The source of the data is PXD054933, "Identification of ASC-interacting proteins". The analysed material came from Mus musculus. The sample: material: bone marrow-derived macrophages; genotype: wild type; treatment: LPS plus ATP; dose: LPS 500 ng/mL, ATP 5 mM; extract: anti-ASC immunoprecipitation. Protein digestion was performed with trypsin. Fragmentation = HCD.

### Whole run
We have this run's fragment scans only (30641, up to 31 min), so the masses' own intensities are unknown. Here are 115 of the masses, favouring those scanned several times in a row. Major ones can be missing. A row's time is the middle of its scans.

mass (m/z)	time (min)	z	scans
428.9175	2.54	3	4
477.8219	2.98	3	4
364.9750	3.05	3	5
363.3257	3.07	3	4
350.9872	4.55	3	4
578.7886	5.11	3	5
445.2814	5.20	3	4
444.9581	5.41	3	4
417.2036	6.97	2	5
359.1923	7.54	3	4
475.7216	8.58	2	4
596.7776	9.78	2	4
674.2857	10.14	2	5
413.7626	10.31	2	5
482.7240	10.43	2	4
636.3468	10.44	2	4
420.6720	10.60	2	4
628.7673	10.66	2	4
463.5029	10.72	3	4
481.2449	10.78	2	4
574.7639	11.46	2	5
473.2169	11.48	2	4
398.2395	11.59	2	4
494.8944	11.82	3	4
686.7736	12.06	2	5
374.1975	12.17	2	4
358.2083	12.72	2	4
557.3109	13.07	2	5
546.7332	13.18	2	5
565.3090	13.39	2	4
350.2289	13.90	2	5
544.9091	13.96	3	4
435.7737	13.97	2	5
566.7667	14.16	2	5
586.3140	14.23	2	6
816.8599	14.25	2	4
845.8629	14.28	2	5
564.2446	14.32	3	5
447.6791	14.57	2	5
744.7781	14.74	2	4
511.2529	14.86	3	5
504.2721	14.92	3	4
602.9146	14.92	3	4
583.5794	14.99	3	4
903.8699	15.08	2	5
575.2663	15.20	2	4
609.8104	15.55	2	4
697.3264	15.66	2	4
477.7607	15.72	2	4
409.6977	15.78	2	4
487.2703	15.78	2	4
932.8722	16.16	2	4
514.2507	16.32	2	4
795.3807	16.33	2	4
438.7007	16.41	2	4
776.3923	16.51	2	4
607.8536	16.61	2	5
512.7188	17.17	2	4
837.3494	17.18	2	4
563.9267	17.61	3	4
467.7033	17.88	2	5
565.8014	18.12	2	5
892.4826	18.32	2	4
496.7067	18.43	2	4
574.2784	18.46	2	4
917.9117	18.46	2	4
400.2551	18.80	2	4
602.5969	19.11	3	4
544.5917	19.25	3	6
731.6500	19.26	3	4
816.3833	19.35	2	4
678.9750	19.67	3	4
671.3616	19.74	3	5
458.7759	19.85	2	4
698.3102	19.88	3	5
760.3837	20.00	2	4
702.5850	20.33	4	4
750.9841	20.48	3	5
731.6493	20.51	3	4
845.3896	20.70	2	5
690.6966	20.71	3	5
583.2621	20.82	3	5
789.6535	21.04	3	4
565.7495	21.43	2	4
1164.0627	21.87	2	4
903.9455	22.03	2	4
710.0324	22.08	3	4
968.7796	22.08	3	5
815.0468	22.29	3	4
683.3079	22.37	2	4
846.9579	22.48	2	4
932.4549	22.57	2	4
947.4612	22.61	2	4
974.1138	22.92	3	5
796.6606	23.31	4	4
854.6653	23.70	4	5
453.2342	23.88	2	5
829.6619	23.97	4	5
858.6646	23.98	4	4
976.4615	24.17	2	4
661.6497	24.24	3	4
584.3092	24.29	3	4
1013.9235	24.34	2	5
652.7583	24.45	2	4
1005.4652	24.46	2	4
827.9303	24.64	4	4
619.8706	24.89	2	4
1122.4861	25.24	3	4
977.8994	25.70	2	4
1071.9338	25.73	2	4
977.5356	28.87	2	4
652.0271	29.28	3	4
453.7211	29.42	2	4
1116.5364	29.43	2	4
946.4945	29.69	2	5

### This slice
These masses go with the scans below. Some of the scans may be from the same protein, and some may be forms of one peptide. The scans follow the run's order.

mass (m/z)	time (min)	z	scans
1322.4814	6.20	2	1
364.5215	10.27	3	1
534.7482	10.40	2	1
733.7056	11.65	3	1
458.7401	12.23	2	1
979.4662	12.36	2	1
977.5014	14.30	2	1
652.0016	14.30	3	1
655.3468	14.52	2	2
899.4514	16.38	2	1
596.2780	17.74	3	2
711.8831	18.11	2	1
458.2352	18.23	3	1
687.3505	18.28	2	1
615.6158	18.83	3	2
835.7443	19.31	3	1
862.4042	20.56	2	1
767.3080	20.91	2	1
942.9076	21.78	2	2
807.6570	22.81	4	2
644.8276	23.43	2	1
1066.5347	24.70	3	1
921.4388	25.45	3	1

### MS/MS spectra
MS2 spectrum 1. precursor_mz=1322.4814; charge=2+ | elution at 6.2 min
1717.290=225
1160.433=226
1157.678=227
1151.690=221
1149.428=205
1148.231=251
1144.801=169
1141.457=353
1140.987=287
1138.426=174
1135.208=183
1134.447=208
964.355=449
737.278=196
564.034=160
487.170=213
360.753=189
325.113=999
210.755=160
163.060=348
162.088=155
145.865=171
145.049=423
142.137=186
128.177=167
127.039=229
What it could be: no confident match

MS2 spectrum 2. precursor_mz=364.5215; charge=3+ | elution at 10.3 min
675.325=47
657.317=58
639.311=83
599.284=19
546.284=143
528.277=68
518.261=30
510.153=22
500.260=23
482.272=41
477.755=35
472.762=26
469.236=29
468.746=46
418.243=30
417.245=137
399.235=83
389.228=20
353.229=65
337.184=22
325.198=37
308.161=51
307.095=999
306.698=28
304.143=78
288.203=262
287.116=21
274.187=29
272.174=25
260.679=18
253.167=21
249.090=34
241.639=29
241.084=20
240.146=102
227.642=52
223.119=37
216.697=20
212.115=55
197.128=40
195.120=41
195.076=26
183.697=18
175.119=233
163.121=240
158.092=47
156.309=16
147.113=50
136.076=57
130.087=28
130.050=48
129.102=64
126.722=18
What it could be:
#1 M[Oxidation]RIEEEIR	0.99
Source protein: Plectin (Plec, Q9QXS1)
Fragment annotation:
* 158.092 = y1-NH3
* 175.119 = y1
* 240.146 = b2-CH4SO
* 287.116 = b2-NH3
* 288.203 = y2
* 304.143 = b2
* 353.229 = b3-CH4SO
* 389.228 = a3
* 399.235 = y3-H2O
* 417.245 = y3
* 472.762 = y7++
* 482.272 = b4-CH4SO
* 528.277 = y4-H2O
* 546.284 = y4
* 657.317 = y5-H2O

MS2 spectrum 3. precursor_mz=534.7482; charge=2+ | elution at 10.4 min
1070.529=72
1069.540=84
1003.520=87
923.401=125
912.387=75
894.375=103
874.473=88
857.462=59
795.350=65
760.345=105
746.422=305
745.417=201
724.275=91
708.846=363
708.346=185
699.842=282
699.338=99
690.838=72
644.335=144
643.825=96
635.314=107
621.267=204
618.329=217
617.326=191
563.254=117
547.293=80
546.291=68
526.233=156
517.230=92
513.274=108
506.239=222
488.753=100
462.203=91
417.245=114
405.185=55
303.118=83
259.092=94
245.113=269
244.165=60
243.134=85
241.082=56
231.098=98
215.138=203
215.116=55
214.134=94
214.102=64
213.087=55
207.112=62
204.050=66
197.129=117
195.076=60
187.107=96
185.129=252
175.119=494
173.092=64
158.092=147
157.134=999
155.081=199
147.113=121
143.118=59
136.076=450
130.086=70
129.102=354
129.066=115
What it could be:
#1 GAYRDC[+58.0055]LGR	0.90
Source protein: Plectin (Plec, Q9QXS1)
Fragment annotation:
* 129.066 = b2
* 136.076 = imm. Y
* 158.092 = y1-NH3
* 175.119 = y1
* 215.116 = y2-NH3
* 245.113 = y4-NH3++
* 462.203 = y7-NH3++
* 506.239 = y4
* 526.233 = p-NH3++
* 563.254 = b5
* 621.267 = y5
* 724.275 = b6
* 760.345 = y6-NH3
* 894.375 = b8
* 923.401 = y7-NH3

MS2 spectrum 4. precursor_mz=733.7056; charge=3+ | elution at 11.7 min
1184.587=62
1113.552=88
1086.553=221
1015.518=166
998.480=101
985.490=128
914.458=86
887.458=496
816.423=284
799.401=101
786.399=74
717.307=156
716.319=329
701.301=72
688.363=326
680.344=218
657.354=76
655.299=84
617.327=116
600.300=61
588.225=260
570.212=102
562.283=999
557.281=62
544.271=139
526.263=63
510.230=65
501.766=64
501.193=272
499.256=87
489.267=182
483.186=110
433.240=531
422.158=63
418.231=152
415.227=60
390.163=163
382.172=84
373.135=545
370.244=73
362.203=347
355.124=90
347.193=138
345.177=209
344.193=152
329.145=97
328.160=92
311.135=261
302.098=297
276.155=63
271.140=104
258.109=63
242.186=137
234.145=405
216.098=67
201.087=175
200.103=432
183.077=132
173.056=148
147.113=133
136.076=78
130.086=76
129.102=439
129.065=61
What it could be:
#1 LKQSAEEQAQAQAQAQAAAEK	0.99
Source protein: Plectin (Plec, Q9QXS1)
Fragment annotation:
* 129.102 = y1-H2O
* 130.086 = y1-NH3
* 147.113 = y1
* 242.186 = b2
* 271.140 = AQA internal
* 276.155 = y2
* 311.135 = EQA-H2O internal
* 328.160 = QAQ internal
* 329.145 = EQA internal
* 344.193 = KQS internal
* 347.193 = y3
* 370.244 = b3
* 415.227 = KQSA internal
* 418.231 = y4
* 489.267 = y5
* 499.256 = y10-H2O++
* 557.281 = b10++
* 600.300 = y6-NH3
* 617.327 = y6
* 657.354 = b6
* 688.363 = y7
* 786.399 = b7
* 799.401 = y8-NH3
* 816.423 = y8
* 887.458 = y9
* 914.458 = b8
* 985.490 = b9
* 1015.518 = y10
* 1086.553 = y11
* 1113.552 = b10
* 1184.587 = b11

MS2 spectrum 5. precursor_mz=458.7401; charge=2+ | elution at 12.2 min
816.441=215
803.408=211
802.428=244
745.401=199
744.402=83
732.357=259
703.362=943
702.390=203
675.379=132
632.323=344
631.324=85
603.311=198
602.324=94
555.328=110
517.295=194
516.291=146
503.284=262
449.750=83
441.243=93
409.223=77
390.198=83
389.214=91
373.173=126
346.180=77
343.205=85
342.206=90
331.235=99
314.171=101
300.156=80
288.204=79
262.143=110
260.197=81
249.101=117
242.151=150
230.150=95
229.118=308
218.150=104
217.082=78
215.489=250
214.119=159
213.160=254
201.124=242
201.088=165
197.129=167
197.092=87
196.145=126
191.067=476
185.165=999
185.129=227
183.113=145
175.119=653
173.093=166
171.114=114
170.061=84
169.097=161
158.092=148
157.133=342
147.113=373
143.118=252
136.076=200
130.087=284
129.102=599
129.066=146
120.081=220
What it could be:
#1 NVALQEDK	0.80
#2 other	0.20
Source protein: Dynein, axonemal, heavy chain 10 (Dnah10, D3YYQ8), if the peptide is right
Fragment annotation:
* 129.102 = y1-H2O
* 130.087 = y1-NH3
* 147.113 = y1
* 197.092 = b2-NH3
* 214.119 = b2
* 262.143 = y2
* 373.173 = y3-H2O
* 632.323 = y5
* 703.362 = y6
* 802.428 = y7

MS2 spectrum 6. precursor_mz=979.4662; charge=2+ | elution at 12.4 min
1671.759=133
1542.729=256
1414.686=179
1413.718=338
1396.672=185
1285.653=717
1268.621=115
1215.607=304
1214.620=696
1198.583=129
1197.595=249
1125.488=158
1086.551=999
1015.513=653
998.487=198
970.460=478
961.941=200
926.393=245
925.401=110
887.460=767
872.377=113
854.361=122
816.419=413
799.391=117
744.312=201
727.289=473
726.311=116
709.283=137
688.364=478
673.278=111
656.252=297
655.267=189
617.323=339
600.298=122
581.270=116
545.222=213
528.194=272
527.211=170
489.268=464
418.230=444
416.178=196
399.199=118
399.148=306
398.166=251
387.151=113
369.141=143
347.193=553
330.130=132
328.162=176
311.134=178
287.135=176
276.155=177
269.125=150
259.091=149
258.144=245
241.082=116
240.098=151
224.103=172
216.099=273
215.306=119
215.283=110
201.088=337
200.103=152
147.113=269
Relative to scan 4, the neutral mass is about 241.18 Da lighter. The peaks in common include that scan's y4, y5, y6, y7, y8, y9, y10 and y11. Shifted by that mass: that scan's b6 to 416.178 (b4 here), b7 to 545.222 (b5 here), b8 to 673.278 (b6 here), b9 to 744.312 (b7 here), b10 to 872.377 (b8 here).
What it could be:
#1 QSAEEQAQAQAQAQAAAEK	0.99
Source protein: Plectin (Plec, Q9QXS1)
Fragment annotation:
* 147.113 = y1
* 200.103 = QA internal
* 201.088 = AE internal
* 216.099 = b2
* 241.082 = EE-H2O internal
* 258.144 = y2-H2O
* 259.091 = EE internal
* 269.125 = b3-H2O
* 276.155 = y2
* 287.135 = b3
* 328.162 = QAQ internal
* 330.130 = AEE internal
* 347.193 = y3
* 369.141 = EEQ-H2O internal
* 387.151 = EEQ internal
* 398.166 = b4-H2O
* 399.148 = b4-NH3
* 399.199 = QAQA internal
* 416.178 = b4
* 418.230 = y4
* 489.268 = y5
* 527.211 = b5-H2O
* 528.194 = b5-NH3
* 545.222 = b5
* 600.298 = y6-NH3
* 617.323 = y6
* 655.267 = b6-H2O
* 656.252 = b6-NH3
* 673.278 = b6
* 688.364 = y7
* 726.311 = b7-H2O
* 727.289 = b7-NH3
* 744.312 = b7
* 799.391 = y8-NH3
* 816.419 = y8
* 854.361 = b8-H2O
* 872.377 = b8
* 887.460 = y9
* 925.401 = b9-H2O
* 926.393 = b9-NH3
* 970.460 = p-H2O++
* 998.487 = y10-NH3
* 1015.513 = y10
* 1086.551 = y11
* 1125.488 = b11-NH3
* 1197.595 = y12-NH3
* 1214.620 = y12
* 1268.621 = y13-NH3
* 1285.653 = y13
* 1396.672 = y14-NH3
* 1413.718 = y14
* 1542.729 = y15

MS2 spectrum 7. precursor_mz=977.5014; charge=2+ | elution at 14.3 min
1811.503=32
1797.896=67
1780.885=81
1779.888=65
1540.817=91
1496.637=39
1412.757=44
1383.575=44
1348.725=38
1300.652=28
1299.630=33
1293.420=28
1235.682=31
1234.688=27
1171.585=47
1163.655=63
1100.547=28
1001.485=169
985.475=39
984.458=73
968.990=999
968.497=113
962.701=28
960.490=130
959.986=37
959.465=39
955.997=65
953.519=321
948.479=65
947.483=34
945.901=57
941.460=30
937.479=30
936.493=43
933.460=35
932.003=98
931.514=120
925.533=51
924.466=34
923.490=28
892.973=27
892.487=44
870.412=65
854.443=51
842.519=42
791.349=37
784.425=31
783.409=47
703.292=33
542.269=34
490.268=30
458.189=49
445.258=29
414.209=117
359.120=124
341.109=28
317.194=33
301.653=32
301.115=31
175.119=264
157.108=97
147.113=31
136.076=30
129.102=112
What it could be:
#1 RQEQIQAVPIANC[+58.0055]QAAR	0.90
Source protein: Plectin (Plec, Q9QXS1)
Fragment annotation:
* 157.108 = y1-H2O
* 175.119 = y1
* 317.194 = y3
* 414.209 = b3
* 445.258 = y4
* 542.269 = b4
* 703.292 = y6-NH3
* 783.409 = b6
* 791.349 = y7
* 854.443 = b7
* 936.493 = b8-NH3
* 953.519 = b8
* 968.497 = p-H2O++
* 968.990 = p-NH3++
* 984.458 = y9-NH3
* 1001.485 = y9
* 1100.547 = y10
* 1163.655 = b10
* 1171.585 = y11
* 1234.688 = b11
* 1235.682 = b11 isotope
* 1299.630 = y12
* 1348.725 = b12
* 1412.757 = y13
* 1540.817 = y14
* 1779.888 = b16
* 1780.885 = y16-NH3
* 1797.896 = y16

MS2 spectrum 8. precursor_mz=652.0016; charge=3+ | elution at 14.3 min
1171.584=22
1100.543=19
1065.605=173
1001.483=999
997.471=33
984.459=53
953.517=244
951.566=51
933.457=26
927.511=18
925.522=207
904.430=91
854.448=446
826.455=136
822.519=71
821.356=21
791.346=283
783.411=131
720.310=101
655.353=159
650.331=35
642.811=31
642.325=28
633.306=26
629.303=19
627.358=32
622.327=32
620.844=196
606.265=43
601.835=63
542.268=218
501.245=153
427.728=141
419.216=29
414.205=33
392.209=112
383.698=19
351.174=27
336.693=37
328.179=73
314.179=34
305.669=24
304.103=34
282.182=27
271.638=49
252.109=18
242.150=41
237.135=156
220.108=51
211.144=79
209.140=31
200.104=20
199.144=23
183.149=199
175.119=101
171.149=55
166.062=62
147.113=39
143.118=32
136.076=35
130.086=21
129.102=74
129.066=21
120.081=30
The same neutral mass as scan 7, in a different charge state and at about the same time. The peaks in common include scan 7's b6, b7, b8, y1, y7, y9, y10 and y11.
What it could be:
#1 RQEQIQAVPIANC[+58.0055]QAAR	0.90
Source protein: Plectin (Plec, Q9QXS1)
Fragment annotation:
* 175.119 = y1
* 183.149 = PI-CO internal
* 200.104 = QA internal
* 211.144 = PI internal
* 242.150 = QI internal
* 271.638 = b4++
* 282.182 = PIA internal
* 328.179 = b5++
* 383.698 = b6-NH3++
* 392.209 = b6++
* 414.205 = b3
* 419.216 = b7-NH3++
* 427.728 = b7++
* 501.245 = y9++
* 542.268 = b4
* 606.265 = y5
* 627.358 = a5
* 650.331 = y12++
* 655.353 = b5
* 720.310 = y6
* 783.411 = b6
* 791.346 = y7
* 826.455 = a7
* 854.448 = b7
* 904.430 = y8
* 925.522 = a8
* 953.517 = b8
* 984.459 = y9-NH3
* 1001.483 = y9
* 1100.543 = y10
* 1171.584 = y11

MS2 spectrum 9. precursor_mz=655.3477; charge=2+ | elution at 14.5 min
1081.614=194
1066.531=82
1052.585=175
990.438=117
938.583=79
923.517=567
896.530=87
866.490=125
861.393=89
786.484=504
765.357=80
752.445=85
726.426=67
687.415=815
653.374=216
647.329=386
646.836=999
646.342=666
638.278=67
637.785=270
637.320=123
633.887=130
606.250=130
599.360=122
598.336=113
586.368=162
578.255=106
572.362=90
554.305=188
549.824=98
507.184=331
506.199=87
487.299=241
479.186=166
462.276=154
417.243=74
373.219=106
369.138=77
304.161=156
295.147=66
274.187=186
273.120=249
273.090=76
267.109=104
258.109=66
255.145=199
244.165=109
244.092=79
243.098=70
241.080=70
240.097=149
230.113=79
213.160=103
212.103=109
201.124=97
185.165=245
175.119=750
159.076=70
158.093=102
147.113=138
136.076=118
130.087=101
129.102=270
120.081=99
What it could be:
#1 QEEHVTVAQLR	0.99
Source protein: Plectin (Plec, Q9QXS1)
Fragment annotation:
* 158.093 = y1-NH3
* 175.119 = y1
* 201.124 = VT internal
* 230.113 = a2
* 240.097 = b2-H2O
* 241.080 = b2-NH3
* 258.109 = b2
* 267.109 = EH internal
* 369.138 = b3-H2O
* 462.276 = y8++
* 487.299 = y4
* 506.199 = b4-H2O
* 507.184 = b4-NH3
* 586.368 = y5
* 606.250 = b5-NH3
* 646.342 = p-H2O++
* 646.836 = p-NH3++
* 687.415 = y6
* 786.484 = y7
* 1052.585 = y9

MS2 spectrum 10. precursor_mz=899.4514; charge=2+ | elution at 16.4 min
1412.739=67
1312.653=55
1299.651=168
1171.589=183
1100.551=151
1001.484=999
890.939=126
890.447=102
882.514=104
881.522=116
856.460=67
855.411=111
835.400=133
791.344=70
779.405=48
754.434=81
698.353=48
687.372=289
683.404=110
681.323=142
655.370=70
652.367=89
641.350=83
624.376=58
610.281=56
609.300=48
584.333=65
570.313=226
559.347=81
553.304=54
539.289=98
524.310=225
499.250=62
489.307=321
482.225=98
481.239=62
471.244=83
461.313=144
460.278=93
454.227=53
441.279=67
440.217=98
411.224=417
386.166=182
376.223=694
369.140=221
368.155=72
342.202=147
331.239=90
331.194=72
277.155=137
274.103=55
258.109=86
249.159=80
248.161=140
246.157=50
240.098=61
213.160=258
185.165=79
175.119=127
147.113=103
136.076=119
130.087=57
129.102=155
Compared with scan 8, the neutral mass is about 156.09 Da lighter. Shared peaks include scan 8's y1, y7, y9, y10 and y11. Shifted by that mass: that scan's b3 to 258.109 (b2 here), b4 to 386.166 (b3 here), b5 to 499.250 (b4 here), b7 to 698.353 (b6 here).
What it could be:
#1 QEQIQAVPIANC[+58.0055]QAAR	0.90
Source protein: Plectin (Plec, Q9QXS1)
Fragment annotation:
* 175.119 = y1
* 240.098 = b2-H2O
* 246.157 = y2
* 258.109 = b2
* 368.155 = b3-H2O
* 369.140 = b3-NH3
* 386.166 = b3
* 481.239 = b4-H2O
* 482.225 = b4-NH3
* 499.250 = b4
* 609.300 = b5-H2O
* 610.281 = b5-NH3
* 681.323 = b6-NH3
* 698.353 = b6
* 779.405 = b7-H2O
* 791.344 = y7
* 890.447 = p-H2O++
* 890.939 = p-NH3++
* 1001.484 = y9
* 1100.551 = y10
* 1171.589 = y11
* 1299.651 = y12
* 1412.739 = y13

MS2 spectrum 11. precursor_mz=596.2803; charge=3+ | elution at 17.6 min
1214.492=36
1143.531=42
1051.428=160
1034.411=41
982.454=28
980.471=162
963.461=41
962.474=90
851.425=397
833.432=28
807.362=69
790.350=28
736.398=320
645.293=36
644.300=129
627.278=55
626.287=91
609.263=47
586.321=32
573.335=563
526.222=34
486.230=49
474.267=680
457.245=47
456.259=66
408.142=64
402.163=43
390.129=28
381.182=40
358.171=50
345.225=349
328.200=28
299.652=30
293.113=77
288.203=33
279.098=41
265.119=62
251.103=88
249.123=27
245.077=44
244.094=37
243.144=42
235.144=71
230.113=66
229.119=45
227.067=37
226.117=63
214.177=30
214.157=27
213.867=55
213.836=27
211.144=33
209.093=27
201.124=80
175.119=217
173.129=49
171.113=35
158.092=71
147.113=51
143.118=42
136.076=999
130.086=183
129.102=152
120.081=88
What it could be:
#1 NKDQGTYEDYVEGLR	0.98
Source protein: Myosin light polypeptide 6 (Myl6, Q60605)
Fragment annotation:
* 136.076 = imm. Y
* 143.118 = GL-CO internal
* 158.092 = y1-NH3
* 171.113 = GL internal
* 175.119 = y1
* 201.124 = VE-CO internal
* 226.117 = b2-NH3
* 227.067 = ED-H2O internal
* 229.119 = VE internal
* 243.144 = b2
* 244.094 = DQ internal
* 245.077 = ED internal
* 251.103 = DY-CO internal
* 265.119 = TY internal
* 279.098 = DY internal
* 288.203 = y2
* 293.113 = YE internal
* 328.200 = y3-NH3
* 345.225 = y3
* 358.171 = b3
* 390.129 = YED-H2O internal
* 402.163 = DQGT internal
* 408.142 = YED internal
* 456.259 = y4-H2O
* 457.245 = y4-NH3
* 474.267 = y4
* 486.230 = b4
* 526.222 = b9++
* 573.335 = y5
* 626.287 = b6-H2O
* 627.278 = b6-NH3
* 644.300 = b6
* 736.398 = y6
* 807.362 = b7
* 851.425 = y7
* 980.471 = y8
* 1034.411 = b9-NH3
* 1051.428 = b9
* 1143.531 = y9
* 1214.492 = b10

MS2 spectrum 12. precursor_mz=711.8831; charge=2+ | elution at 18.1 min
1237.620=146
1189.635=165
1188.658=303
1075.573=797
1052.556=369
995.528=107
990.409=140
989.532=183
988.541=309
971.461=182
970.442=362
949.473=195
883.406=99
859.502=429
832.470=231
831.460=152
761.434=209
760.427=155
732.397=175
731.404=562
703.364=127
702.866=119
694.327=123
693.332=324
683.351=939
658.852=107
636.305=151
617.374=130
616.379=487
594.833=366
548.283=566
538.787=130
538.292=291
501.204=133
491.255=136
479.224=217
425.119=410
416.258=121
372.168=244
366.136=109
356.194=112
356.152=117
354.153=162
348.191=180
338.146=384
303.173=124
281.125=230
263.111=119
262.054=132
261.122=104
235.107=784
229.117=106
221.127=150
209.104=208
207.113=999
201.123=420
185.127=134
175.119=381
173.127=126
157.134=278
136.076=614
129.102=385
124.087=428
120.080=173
What it could be:
#1 SFLSEKDSLLQR	0.99
Source protein: Plectin (Plec, Q9QXS1)
Fragment annotation:
* 120.080 = imm. F
* 175.119 = y1
* 207.113 = a2
* 235.107 = b2
* 303.173 = y2
* 348.191 = b3
* 416.258 = y3
* 538.292 = y9++
* 594.833 = y10++
* 616.379 = y5
* 703.364 = p-NH3++
* 731.404 = y6
* 859.502 = y7
* 988.541 = y8
* 1075.573 = y9
* 1188.658 = y10

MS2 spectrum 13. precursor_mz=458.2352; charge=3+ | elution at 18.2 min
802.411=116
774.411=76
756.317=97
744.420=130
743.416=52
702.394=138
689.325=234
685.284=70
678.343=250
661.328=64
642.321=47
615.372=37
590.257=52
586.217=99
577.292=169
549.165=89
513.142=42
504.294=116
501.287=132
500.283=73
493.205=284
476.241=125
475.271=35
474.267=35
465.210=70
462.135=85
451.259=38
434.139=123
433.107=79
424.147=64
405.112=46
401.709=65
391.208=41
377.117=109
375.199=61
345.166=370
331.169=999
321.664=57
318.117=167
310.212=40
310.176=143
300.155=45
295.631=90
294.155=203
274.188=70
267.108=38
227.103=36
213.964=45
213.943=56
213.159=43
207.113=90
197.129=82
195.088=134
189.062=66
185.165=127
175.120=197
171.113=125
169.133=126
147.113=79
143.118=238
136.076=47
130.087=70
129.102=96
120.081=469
What it could be:
#1 GHVPLIAVC[+58.0055]DYK	0.90
Source protein: Plectin (Plec, Q9QXS1)
Fragment annotation:
* 129.102 = y1-H2O
* 130.087 = y1-NH3
* 136.076 = imm. Y
* 147.113 = y1
* 195.088 = b2
* 294.155 = b3
* 310.176 = y2
* 391.208 = b4
* 504.294 = b5
* 586.217 = y4
* 685.284 = y5
* 756.317 = y6

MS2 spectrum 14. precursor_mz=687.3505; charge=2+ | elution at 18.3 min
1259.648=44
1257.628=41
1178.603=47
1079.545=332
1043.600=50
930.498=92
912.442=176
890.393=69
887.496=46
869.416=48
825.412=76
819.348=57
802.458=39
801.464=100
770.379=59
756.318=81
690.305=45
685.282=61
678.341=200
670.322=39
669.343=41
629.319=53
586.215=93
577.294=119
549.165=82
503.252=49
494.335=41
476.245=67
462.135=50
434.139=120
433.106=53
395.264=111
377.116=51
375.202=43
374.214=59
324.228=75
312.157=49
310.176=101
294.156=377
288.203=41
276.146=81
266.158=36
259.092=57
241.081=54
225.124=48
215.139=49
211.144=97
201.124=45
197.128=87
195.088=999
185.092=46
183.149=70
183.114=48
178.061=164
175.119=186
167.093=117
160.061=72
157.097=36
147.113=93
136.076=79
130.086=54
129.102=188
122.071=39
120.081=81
What it could be:
#1 GHVPLIAVC[+58.0055]DYK via the M+1 peak	0.90
Source protein: Plectin (Plec, Q9QXS1)
Fragment annotation:
* 129.102 = y1-H2O
* 130.086 = y1-NH3
* 136.076 = imm. Y
* 147.113 = y1
* 167.093 = a2
* 183.149 = PL-CO internal
* 195.088 = b2
* 197.128 = VP internal
* 211.144 = PL internal
* 266.158 = a3
* 276.146 = b3-H2O
* 294.156 = b3
* 310.176 = y2
* 324.228 = PLI internal
* 395.264 = PLIA internal
* 494.335 = PLIAV internal
* 586.215 = y4
* 678.341 = p-NH3++
* 685.282 = y5
* 756.318 = y6
* 869.416 = y7
* 930.498 = b9-H2O
* 1079.545 = y9
* 1178.603 = y10

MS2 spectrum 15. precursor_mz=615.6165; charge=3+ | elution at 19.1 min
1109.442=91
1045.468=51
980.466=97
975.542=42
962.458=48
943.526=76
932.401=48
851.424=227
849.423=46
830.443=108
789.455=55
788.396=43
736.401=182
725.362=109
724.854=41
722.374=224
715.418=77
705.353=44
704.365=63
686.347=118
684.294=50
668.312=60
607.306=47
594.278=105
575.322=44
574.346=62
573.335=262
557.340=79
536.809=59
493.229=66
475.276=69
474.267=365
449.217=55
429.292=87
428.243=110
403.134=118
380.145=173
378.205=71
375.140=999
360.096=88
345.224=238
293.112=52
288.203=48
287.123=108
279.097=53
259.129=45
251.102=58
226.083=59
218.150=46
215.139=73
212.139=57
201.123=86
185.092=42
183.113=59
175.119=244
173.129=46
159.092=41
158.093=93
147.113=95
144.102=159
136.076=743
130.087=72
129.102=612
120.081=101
Relative to scan 11, this peptide measures about 58.01 Da heavier. The peaks in common include scan 11's y1, y2, y3, y4, y5, y6, y7 and y8. Moved by the same mass: that scan's b9 to 1109.442.
What it could be:
#1 NK[Carboxymethyl]DQGTYEDYVEGLR	0.70
#2 other	0.30
Source protein: Myosin light polypeptide 6 (Myl6, Q60605), if the peptide is right
Fragment annotation:
* 136.076 = imm. Y
* 158.093 = y1-NH3
* 175.119 = y1
* 288.203 = y2
* 345.224 = y3
* 474.267 = y4
* 573.335 = y5
* 684.294 = b6-H2O
* 736.401 = y6
* 851.424 = y7
* 962.458 = y8-H2O
* 980.466 = y8
* 1109.442 = b9

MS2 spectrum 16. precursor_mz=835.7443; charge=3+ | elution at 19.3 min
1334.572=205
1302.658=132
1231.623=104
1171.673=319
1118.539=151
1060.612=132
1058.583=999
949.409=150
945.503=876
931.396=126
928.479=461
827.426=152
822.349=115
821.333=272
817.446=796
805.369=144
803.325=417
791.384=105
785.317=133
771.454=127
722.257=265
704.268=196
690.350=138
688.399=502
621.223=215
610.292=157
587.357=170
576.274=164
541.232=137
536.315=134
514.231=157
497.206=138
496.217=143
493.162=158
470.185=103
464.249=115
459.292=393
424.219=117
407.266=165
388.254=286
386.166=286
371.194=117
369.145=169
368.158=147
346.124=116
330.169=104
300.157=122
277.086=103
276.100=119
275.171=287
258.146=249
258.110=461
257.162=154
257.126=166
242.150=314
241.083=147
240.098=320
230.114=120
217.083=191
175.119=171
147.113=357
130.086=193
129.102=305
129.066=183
What it could be:
#1 SEEM[Oxidation]QTVQQEQILQETQALQK	0.99
Source protein: Plectin (Plec, Q9QXS1)
Fragment annotation:
* 129.102 = y1-H2O
* 130.086 = y1-NH3
* 147.113 = y1
* 217.083 = b2
* 230.114 = QT internal
* 240.098 = QE-H2O internal
* 242.150 = QI internal
* 257.126 = QQ internal
* 257.162 = y2-H2O
* 258.110 = QE internal
* 258.146 = y2-NH3
* 275.171 = y2
* 276.100 = M[Oxidation]Q internal
* 277.086 = EM[Oxidation] internal
* 346.124 = b3
* 368.158 = QQE-H2O internal
* 371.194 = EQI internal
* 386.166 = QQE internal
* 388.254 = y3
* 459.292 = y4
* 464.249 = y8-H2O++
* 493.162 = b4
* 587.357 = y5
* 621.223 = b5
* 688.399 = y6
* 704.268 = b6-H2O
* 722.257 = b6
* 803.325 = b7-H2O
* 817.446 = y7
* 821.333 = b7
* 928.479 = y8-NH3
* 931.396 = b8-H2O
* 945.503 = y8
* 949.409 = b8
* 1058.583 = y9
* 1171.673 = y10
* 1334.572 = b11

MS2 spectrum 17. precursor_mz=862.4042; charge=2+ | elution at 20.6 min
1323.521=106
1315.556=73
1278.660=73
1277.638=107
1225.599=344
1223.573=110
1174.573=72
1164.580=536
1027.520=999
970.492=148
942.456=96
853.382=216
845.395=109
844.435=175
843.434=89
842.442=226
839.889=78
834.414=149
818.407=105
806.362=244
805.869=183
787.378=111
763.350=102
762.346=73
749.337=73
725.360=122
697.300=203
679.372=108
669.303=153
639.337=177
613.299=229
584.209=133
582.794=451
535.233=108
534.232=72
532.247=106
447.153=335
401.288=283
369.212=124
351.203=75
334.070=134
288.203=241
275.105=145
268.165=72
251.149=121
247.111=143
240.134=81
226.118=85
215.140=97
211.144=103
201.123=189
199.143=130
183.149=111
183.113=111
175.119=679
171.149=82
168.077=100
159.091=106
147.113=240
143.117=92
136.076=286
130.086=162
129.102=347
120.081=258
What it could be:
#1 IC[+58.0055]GDIHGQYYDLLR	0.90
Source protein: Serine/threonine-protein phosphatase PP1-alpha catalytic subunit (Ppp1ca, P62137) (or a close relative)
Fragment annotation:
* 136.076 = imm. Y
* 175.119 = y1
* 247.111 = a2
* 251.149 = IH internal
* 275.105 = b2
* 288.203 = y2
* 334.070 = C[+58.0055]GD internal
* 401.288 = y3
* 447.153 = b4
* 582.794 = y9++
* 639.337 = y10++
* 669.303 = a6
* 679.372 = y5
* 697.300 = b6
* 725.360 = y12++
* 805.869 = y13++
* 842.442 = y6
* 970.492 = y7
* 1027.520 = y8
* 1164.580 = y9
* 1323.521 = b11

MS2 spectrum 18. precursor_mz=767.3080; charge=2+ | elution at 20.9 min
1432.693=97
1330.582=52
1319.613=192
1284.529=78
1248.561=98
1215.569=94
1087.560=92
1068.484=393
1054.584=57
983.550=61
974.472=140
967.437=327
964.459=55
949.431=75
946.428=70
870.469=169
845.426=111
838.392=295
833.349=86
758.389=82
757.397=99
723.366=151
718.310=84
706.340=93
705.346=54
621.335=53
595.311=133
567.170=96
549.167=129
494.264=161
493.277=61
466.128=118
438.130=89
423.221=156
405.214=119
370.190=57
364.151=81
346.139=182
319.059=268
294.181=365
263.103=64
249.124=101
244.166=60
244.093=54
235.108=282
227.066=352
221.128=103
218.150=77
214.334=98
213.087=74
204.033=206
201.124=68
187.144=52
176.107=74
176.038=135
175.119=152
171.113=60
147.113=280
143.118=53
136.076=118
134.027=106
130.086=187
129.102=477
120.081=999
What it could be:
#1 [+42.0106]-C[+58.0055]DFTEDQTAEFK	0.90
Source protein: Myosin light polypeptide 6 (Myl6, Q60605)
Fragment annotation:
* 120.081 = imm. F
* 129.102 = y1-H2O
* 130.086 = y1-NH3
* 147.113 = y1
* 176.038 = a1
* 204.033 = b1
* 221.128 = FT-CO internal
* 235.108 = DF-CO internal
* 244.093 = DQ internal
* 249.124 = FT internal
* 263.103 = DF internal
* 294.181 = y2
* 319.059 = b2
* 346.139 = DFT-H2O internal
* 364.151 = DFT internal
* 405.214 = y3-H2O
* 423.221 = y3
* 438.130 = a3
* 466.128 = b3
* 494.264 = y4
* 549.167 = b4-H2O
* 567.170 = b4
* 595.311 = y5
* 706.340 = y6-NH3
* 723.366 = y6
* 838.392 = y7
* 949.431 = y8-H2O
* 967.437 = y8
* 1068.484 = y9
* 1330.582 = y11

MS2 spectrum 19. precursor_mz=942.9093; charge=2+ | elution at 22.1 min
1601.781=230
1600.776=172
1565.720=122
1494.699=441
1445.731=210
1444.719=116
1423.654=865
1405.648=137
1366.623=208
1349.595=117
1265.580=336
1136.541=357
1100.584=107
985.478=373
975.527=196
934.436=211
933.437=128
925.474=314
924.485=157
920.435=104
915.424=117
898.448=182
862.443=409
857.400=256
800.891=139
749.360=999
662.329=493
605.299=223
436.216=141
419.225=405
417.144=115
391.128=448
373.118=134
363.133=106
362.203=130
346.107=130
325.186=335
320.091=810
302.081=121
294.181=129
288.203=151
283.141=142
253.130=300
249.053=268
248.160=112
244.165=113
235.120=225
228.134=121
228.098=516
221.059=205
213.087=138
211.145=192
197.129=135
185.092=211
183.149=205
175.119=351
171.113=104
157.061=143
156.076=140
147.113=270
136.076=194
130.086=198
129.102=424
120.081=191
What it could be:
#1 SC[+58.0055]AAAGTEC[+58.0055]LISGWGNTK	0.90
Source protein: Trypsin (P00761, Sus scrofa), a common contaminant
Fragment annotation:
* 129.102 = y1-H2O
* 130.086 = y1-NH3
* 147.113 = y1
* 221.059 = a2
* 248.160 = y2
* 249.053 = b2
* 302.081 = b3-H2O
* 320.091 = b3
* 362.203 = y3
* 363.133 = a4
* 373.118 = b4-H2O
* 391.128 = b4
* 419.225 = y4
* 605.299 = y5
* 662.329 = y6
* 749.360 = y7
* 862.443 = y8
* 975.527 = y9
* 1136.541 = y10
* 1265.580 = y11
* 1349.595 = y12-NH3
* 1366.623 = y12
* 1405.648 = y13-H2O
* 1423.654 = y13
* 1494.699 = y14
* 1565.720 = y15

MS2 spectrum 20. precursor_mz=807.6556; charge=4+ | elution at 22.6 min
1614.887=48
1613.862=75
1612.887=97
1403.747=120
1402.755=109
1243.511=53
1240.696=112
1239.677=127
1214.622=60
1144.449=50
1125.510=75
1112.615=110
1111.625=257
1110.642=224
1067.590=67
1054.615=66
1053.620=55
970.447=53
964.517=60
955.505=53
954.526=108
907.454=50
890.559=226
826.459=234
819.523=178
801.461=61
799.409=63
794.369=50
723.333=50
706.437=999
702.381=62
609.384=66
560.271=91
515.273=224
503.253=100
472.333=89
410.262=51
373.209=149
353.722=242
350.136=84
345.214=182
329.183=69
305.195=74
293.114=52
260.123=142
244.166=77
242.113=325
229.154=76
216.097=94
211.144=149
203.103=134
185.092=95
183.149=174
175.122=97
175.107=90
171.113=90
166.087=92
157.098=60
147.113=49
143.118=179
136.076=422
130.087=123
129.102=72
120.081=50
What it could be: none found

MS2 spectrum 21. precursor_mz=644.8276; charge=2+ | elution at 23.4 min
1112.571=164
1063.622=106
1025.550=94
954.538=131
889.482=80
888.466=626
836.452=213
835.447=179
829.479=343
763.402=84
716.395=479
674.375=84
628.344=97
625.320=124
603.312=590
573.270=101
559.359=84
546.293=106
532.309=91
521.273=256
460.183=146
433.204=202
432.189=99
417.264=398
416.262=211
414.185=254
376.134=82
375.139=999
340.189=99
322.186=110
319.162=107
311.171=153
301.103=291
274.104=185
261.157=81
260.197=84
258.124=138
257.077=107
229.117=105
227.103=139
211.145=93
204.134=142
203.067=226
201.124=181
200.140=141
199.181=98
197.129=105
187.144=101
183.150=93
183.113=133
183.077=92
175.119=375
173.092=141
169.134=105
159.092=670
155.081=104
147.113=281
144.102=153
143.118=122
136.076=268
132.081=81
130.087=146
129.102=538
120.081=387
What it could be:
#1 SDAWLLGLNDGK	0.99
Source protein: Tripartite motif-containing protein 30A (Trim30a, P15533)
Fragment annotation:
* 129.102 = y1-H2O
* 130.087 = y1-NH3
* 147.113 = y1
* 159.092 = imm. W
* 203.067 = b2
* 204.134 = y2
* 274.104 = b3
* 319.162 = y3
* 432.189 = a4
* 433.204 = y4
* 460.183 = b4
* 546.293 = y5
* 573.270 = b5
* 603.312 = y6
* 716.395 = y7
* 829.479 = y8

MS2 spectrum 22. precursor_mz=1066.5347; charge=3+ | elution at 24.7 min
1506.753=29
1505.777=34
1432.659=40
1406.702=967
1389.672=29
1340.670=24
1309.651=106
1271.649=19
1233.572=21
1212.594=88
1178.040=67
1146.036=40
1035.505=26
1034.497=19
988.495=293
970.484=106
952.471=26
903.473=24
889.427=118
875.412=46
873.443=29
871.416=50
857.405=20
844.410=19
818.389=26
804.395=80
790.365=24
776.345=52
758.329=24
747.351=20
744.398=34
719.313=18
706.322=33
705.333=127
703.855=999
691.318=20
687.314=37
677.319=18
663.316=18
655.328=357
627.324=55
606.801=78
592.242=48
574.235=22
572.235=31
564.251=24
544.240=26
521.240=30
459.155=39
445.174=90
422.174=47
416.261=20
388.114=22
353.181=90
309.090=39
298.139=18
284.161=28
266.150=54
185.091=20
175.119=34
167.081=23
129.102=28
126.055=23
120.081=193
What it could be:
#1 VLSGSSSEAAVPSVC[+58.0055]FLVPPPNQEAQEAVAR	0.90
Source protein: Plectin (Plec, Q9QXS1)
Fragment annotation:
* 120.081 = imm. F
* 167.081 = PS-H2O internal
* 175.119 = y1
* 185.091 = PS internal
* 266.150 = VPS-H2O internal
* 284.161 = VPS internal
* 309.090 = C[+58.0055]F internal
* 416.261 = y4
* 422.174 = C[+58.0055]FL internal
* 445.174 = PSVC[+58.0055] internal
* 521.240 = VC[+58.0055]FL internal
* 592.242 = PSVC[+58.0055]F internal
* 606.801 = y11++
* 655.328 = y12++
* 703.855 = y13++
* 744.398 = y7
* 747.351 = b8
* 818.389 = b9
* 871.416 = b10-H2O
* 873.443 = y8
* 889.427 = b10
* 970.484 = b11-H2O
* 988.495 = b11
* 1212.594 = y11
* 1271.649 = b14
* 1309.651 = y12
* 1389.672 = y13-NH3
* 1406.702 = y13
* 1432.659 = b15
* 1505.777 = y14

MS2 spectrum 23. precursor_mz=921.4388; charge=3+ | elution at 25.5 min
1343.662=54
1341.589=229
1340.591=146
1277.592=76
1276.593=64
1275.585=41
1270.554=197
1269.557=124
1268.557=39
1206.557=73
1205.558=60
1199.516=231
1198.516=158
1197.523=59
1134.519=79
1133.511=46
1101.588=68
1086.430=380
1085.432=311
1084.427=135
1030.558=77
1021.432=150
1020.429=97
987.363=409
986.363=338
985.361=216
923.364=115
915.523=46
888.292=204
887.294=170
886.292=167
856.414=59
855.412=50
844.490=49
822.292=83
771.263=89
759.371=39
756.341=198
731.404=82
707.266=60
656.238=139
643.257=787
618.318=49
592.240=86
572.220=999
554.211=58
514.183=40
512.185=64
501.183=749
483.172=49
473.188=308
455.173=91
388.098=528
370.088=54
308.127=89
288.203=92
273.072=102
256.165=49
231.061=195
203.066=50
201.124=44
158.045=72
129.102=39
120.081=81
What it could be:
#1 LQM[+15.9949]EAGLC[+58.0055]EEQLNQADALLQSDIR	0.90
Source protein: Plectin (Plec, Q9QXS1)
Fragment annotation:
* 288.203 = y2
* 618.318 = y5
* 731.404 = y6
* 759.371 = b7
* 844.490 = y7
* 915.523 = y8
* 1030.558 = y9
* 1101.588 = y10

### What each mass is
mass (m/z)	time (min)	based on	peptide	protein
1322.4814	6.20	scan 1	no label	-
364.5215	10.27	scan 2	M[Oxidation]RIEEEIR	Plec
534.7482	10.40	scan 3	GAYRDC[+58.0055]LGR	Plec
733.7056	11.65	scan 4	LKQSAEEQAQAQAQAQAAAEK	Plec
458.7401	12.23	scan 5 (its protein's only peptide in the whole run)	NVALQEDK (uncertain)	Dnah10, if the peptide is right (rests on one peptide)
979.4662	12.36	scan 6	QSAEEQAQAQAQAQAAAEK	Plec
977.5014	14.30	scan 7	RQEQIQAVPIANC[+58.0055]QAAR	Plec
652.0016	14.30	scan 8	RQEQIQAVPIANC[+58.0055]QAAR	Plec
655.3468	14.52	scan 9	QEEHVTVAQLR	Plec
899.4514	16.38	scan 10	QEQIQAVPIANC[+58.0055]QAAR	Plec
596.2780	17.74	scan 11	NKDQGTYEDYVEGLR	Myl6
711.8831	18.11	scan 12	SFLSEKDSLLQR	Plec
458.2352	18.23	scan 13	GHVPLIAVC[+58.0055]DYK	Plec
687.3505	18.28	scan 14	GHVPLIAVC[+58.0055]DYK via the M+1 peak	Plec
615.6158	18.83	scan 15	NK[Carboxymethyl]DQGTYEDYVEGLR (uncertain)	Myl6, if the peptide is right
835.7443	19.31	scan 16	SEEM[Oxidation]QTVQQEQILQETQALQK	Plec
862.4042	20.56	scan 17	IC[+58.0055]GDIHGQYYDLLR	Ppp1ca (or a close relative)
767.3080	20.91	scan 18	[+42.0106]-C[+58.0055]DFTEDQTAEFK	Myl6
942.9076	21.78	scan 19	SC[+58.0055]AAAGTEC[+58.0055]LISGWGNTK	Trypsin (P00761) of Sus scrofa, a contaminant
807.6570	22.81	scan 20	no label	-
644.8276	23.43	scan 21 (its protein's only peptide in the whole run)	SDAWLLGLNDGK	Trim30a (rests on one peptide)
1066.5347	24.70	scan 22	VLSGSSSEAAVPSVC[+58.0055]FLVPPPNQEAQEAVAR	Plec
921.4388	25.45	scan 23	LQM[+15.9949]EAGLC[+58.0055]EEQLNQADALLQSDIR	Plec

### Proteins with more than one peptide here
- Scans 2, 3, 4, 6, 7, 8, 9, 10, 12, 13, 14, 16, 22 and 23: 12 peptides of Plectin (Plec, Q9QXS1). These scans cover residues 549-572, 733-741, 950-961, 986-1016, 1374-1390, 1593-1600, 1742-1752, 2262-2282 and 2618-2650 of its 4691 residues.
- Scans 11 and 18: 2 peptides of Myosin light polypeptide 6 (Myl6, Q60605). These scans cover residues 2-13 and 80-94 of its 151 residues. Scan 15 may belong here too.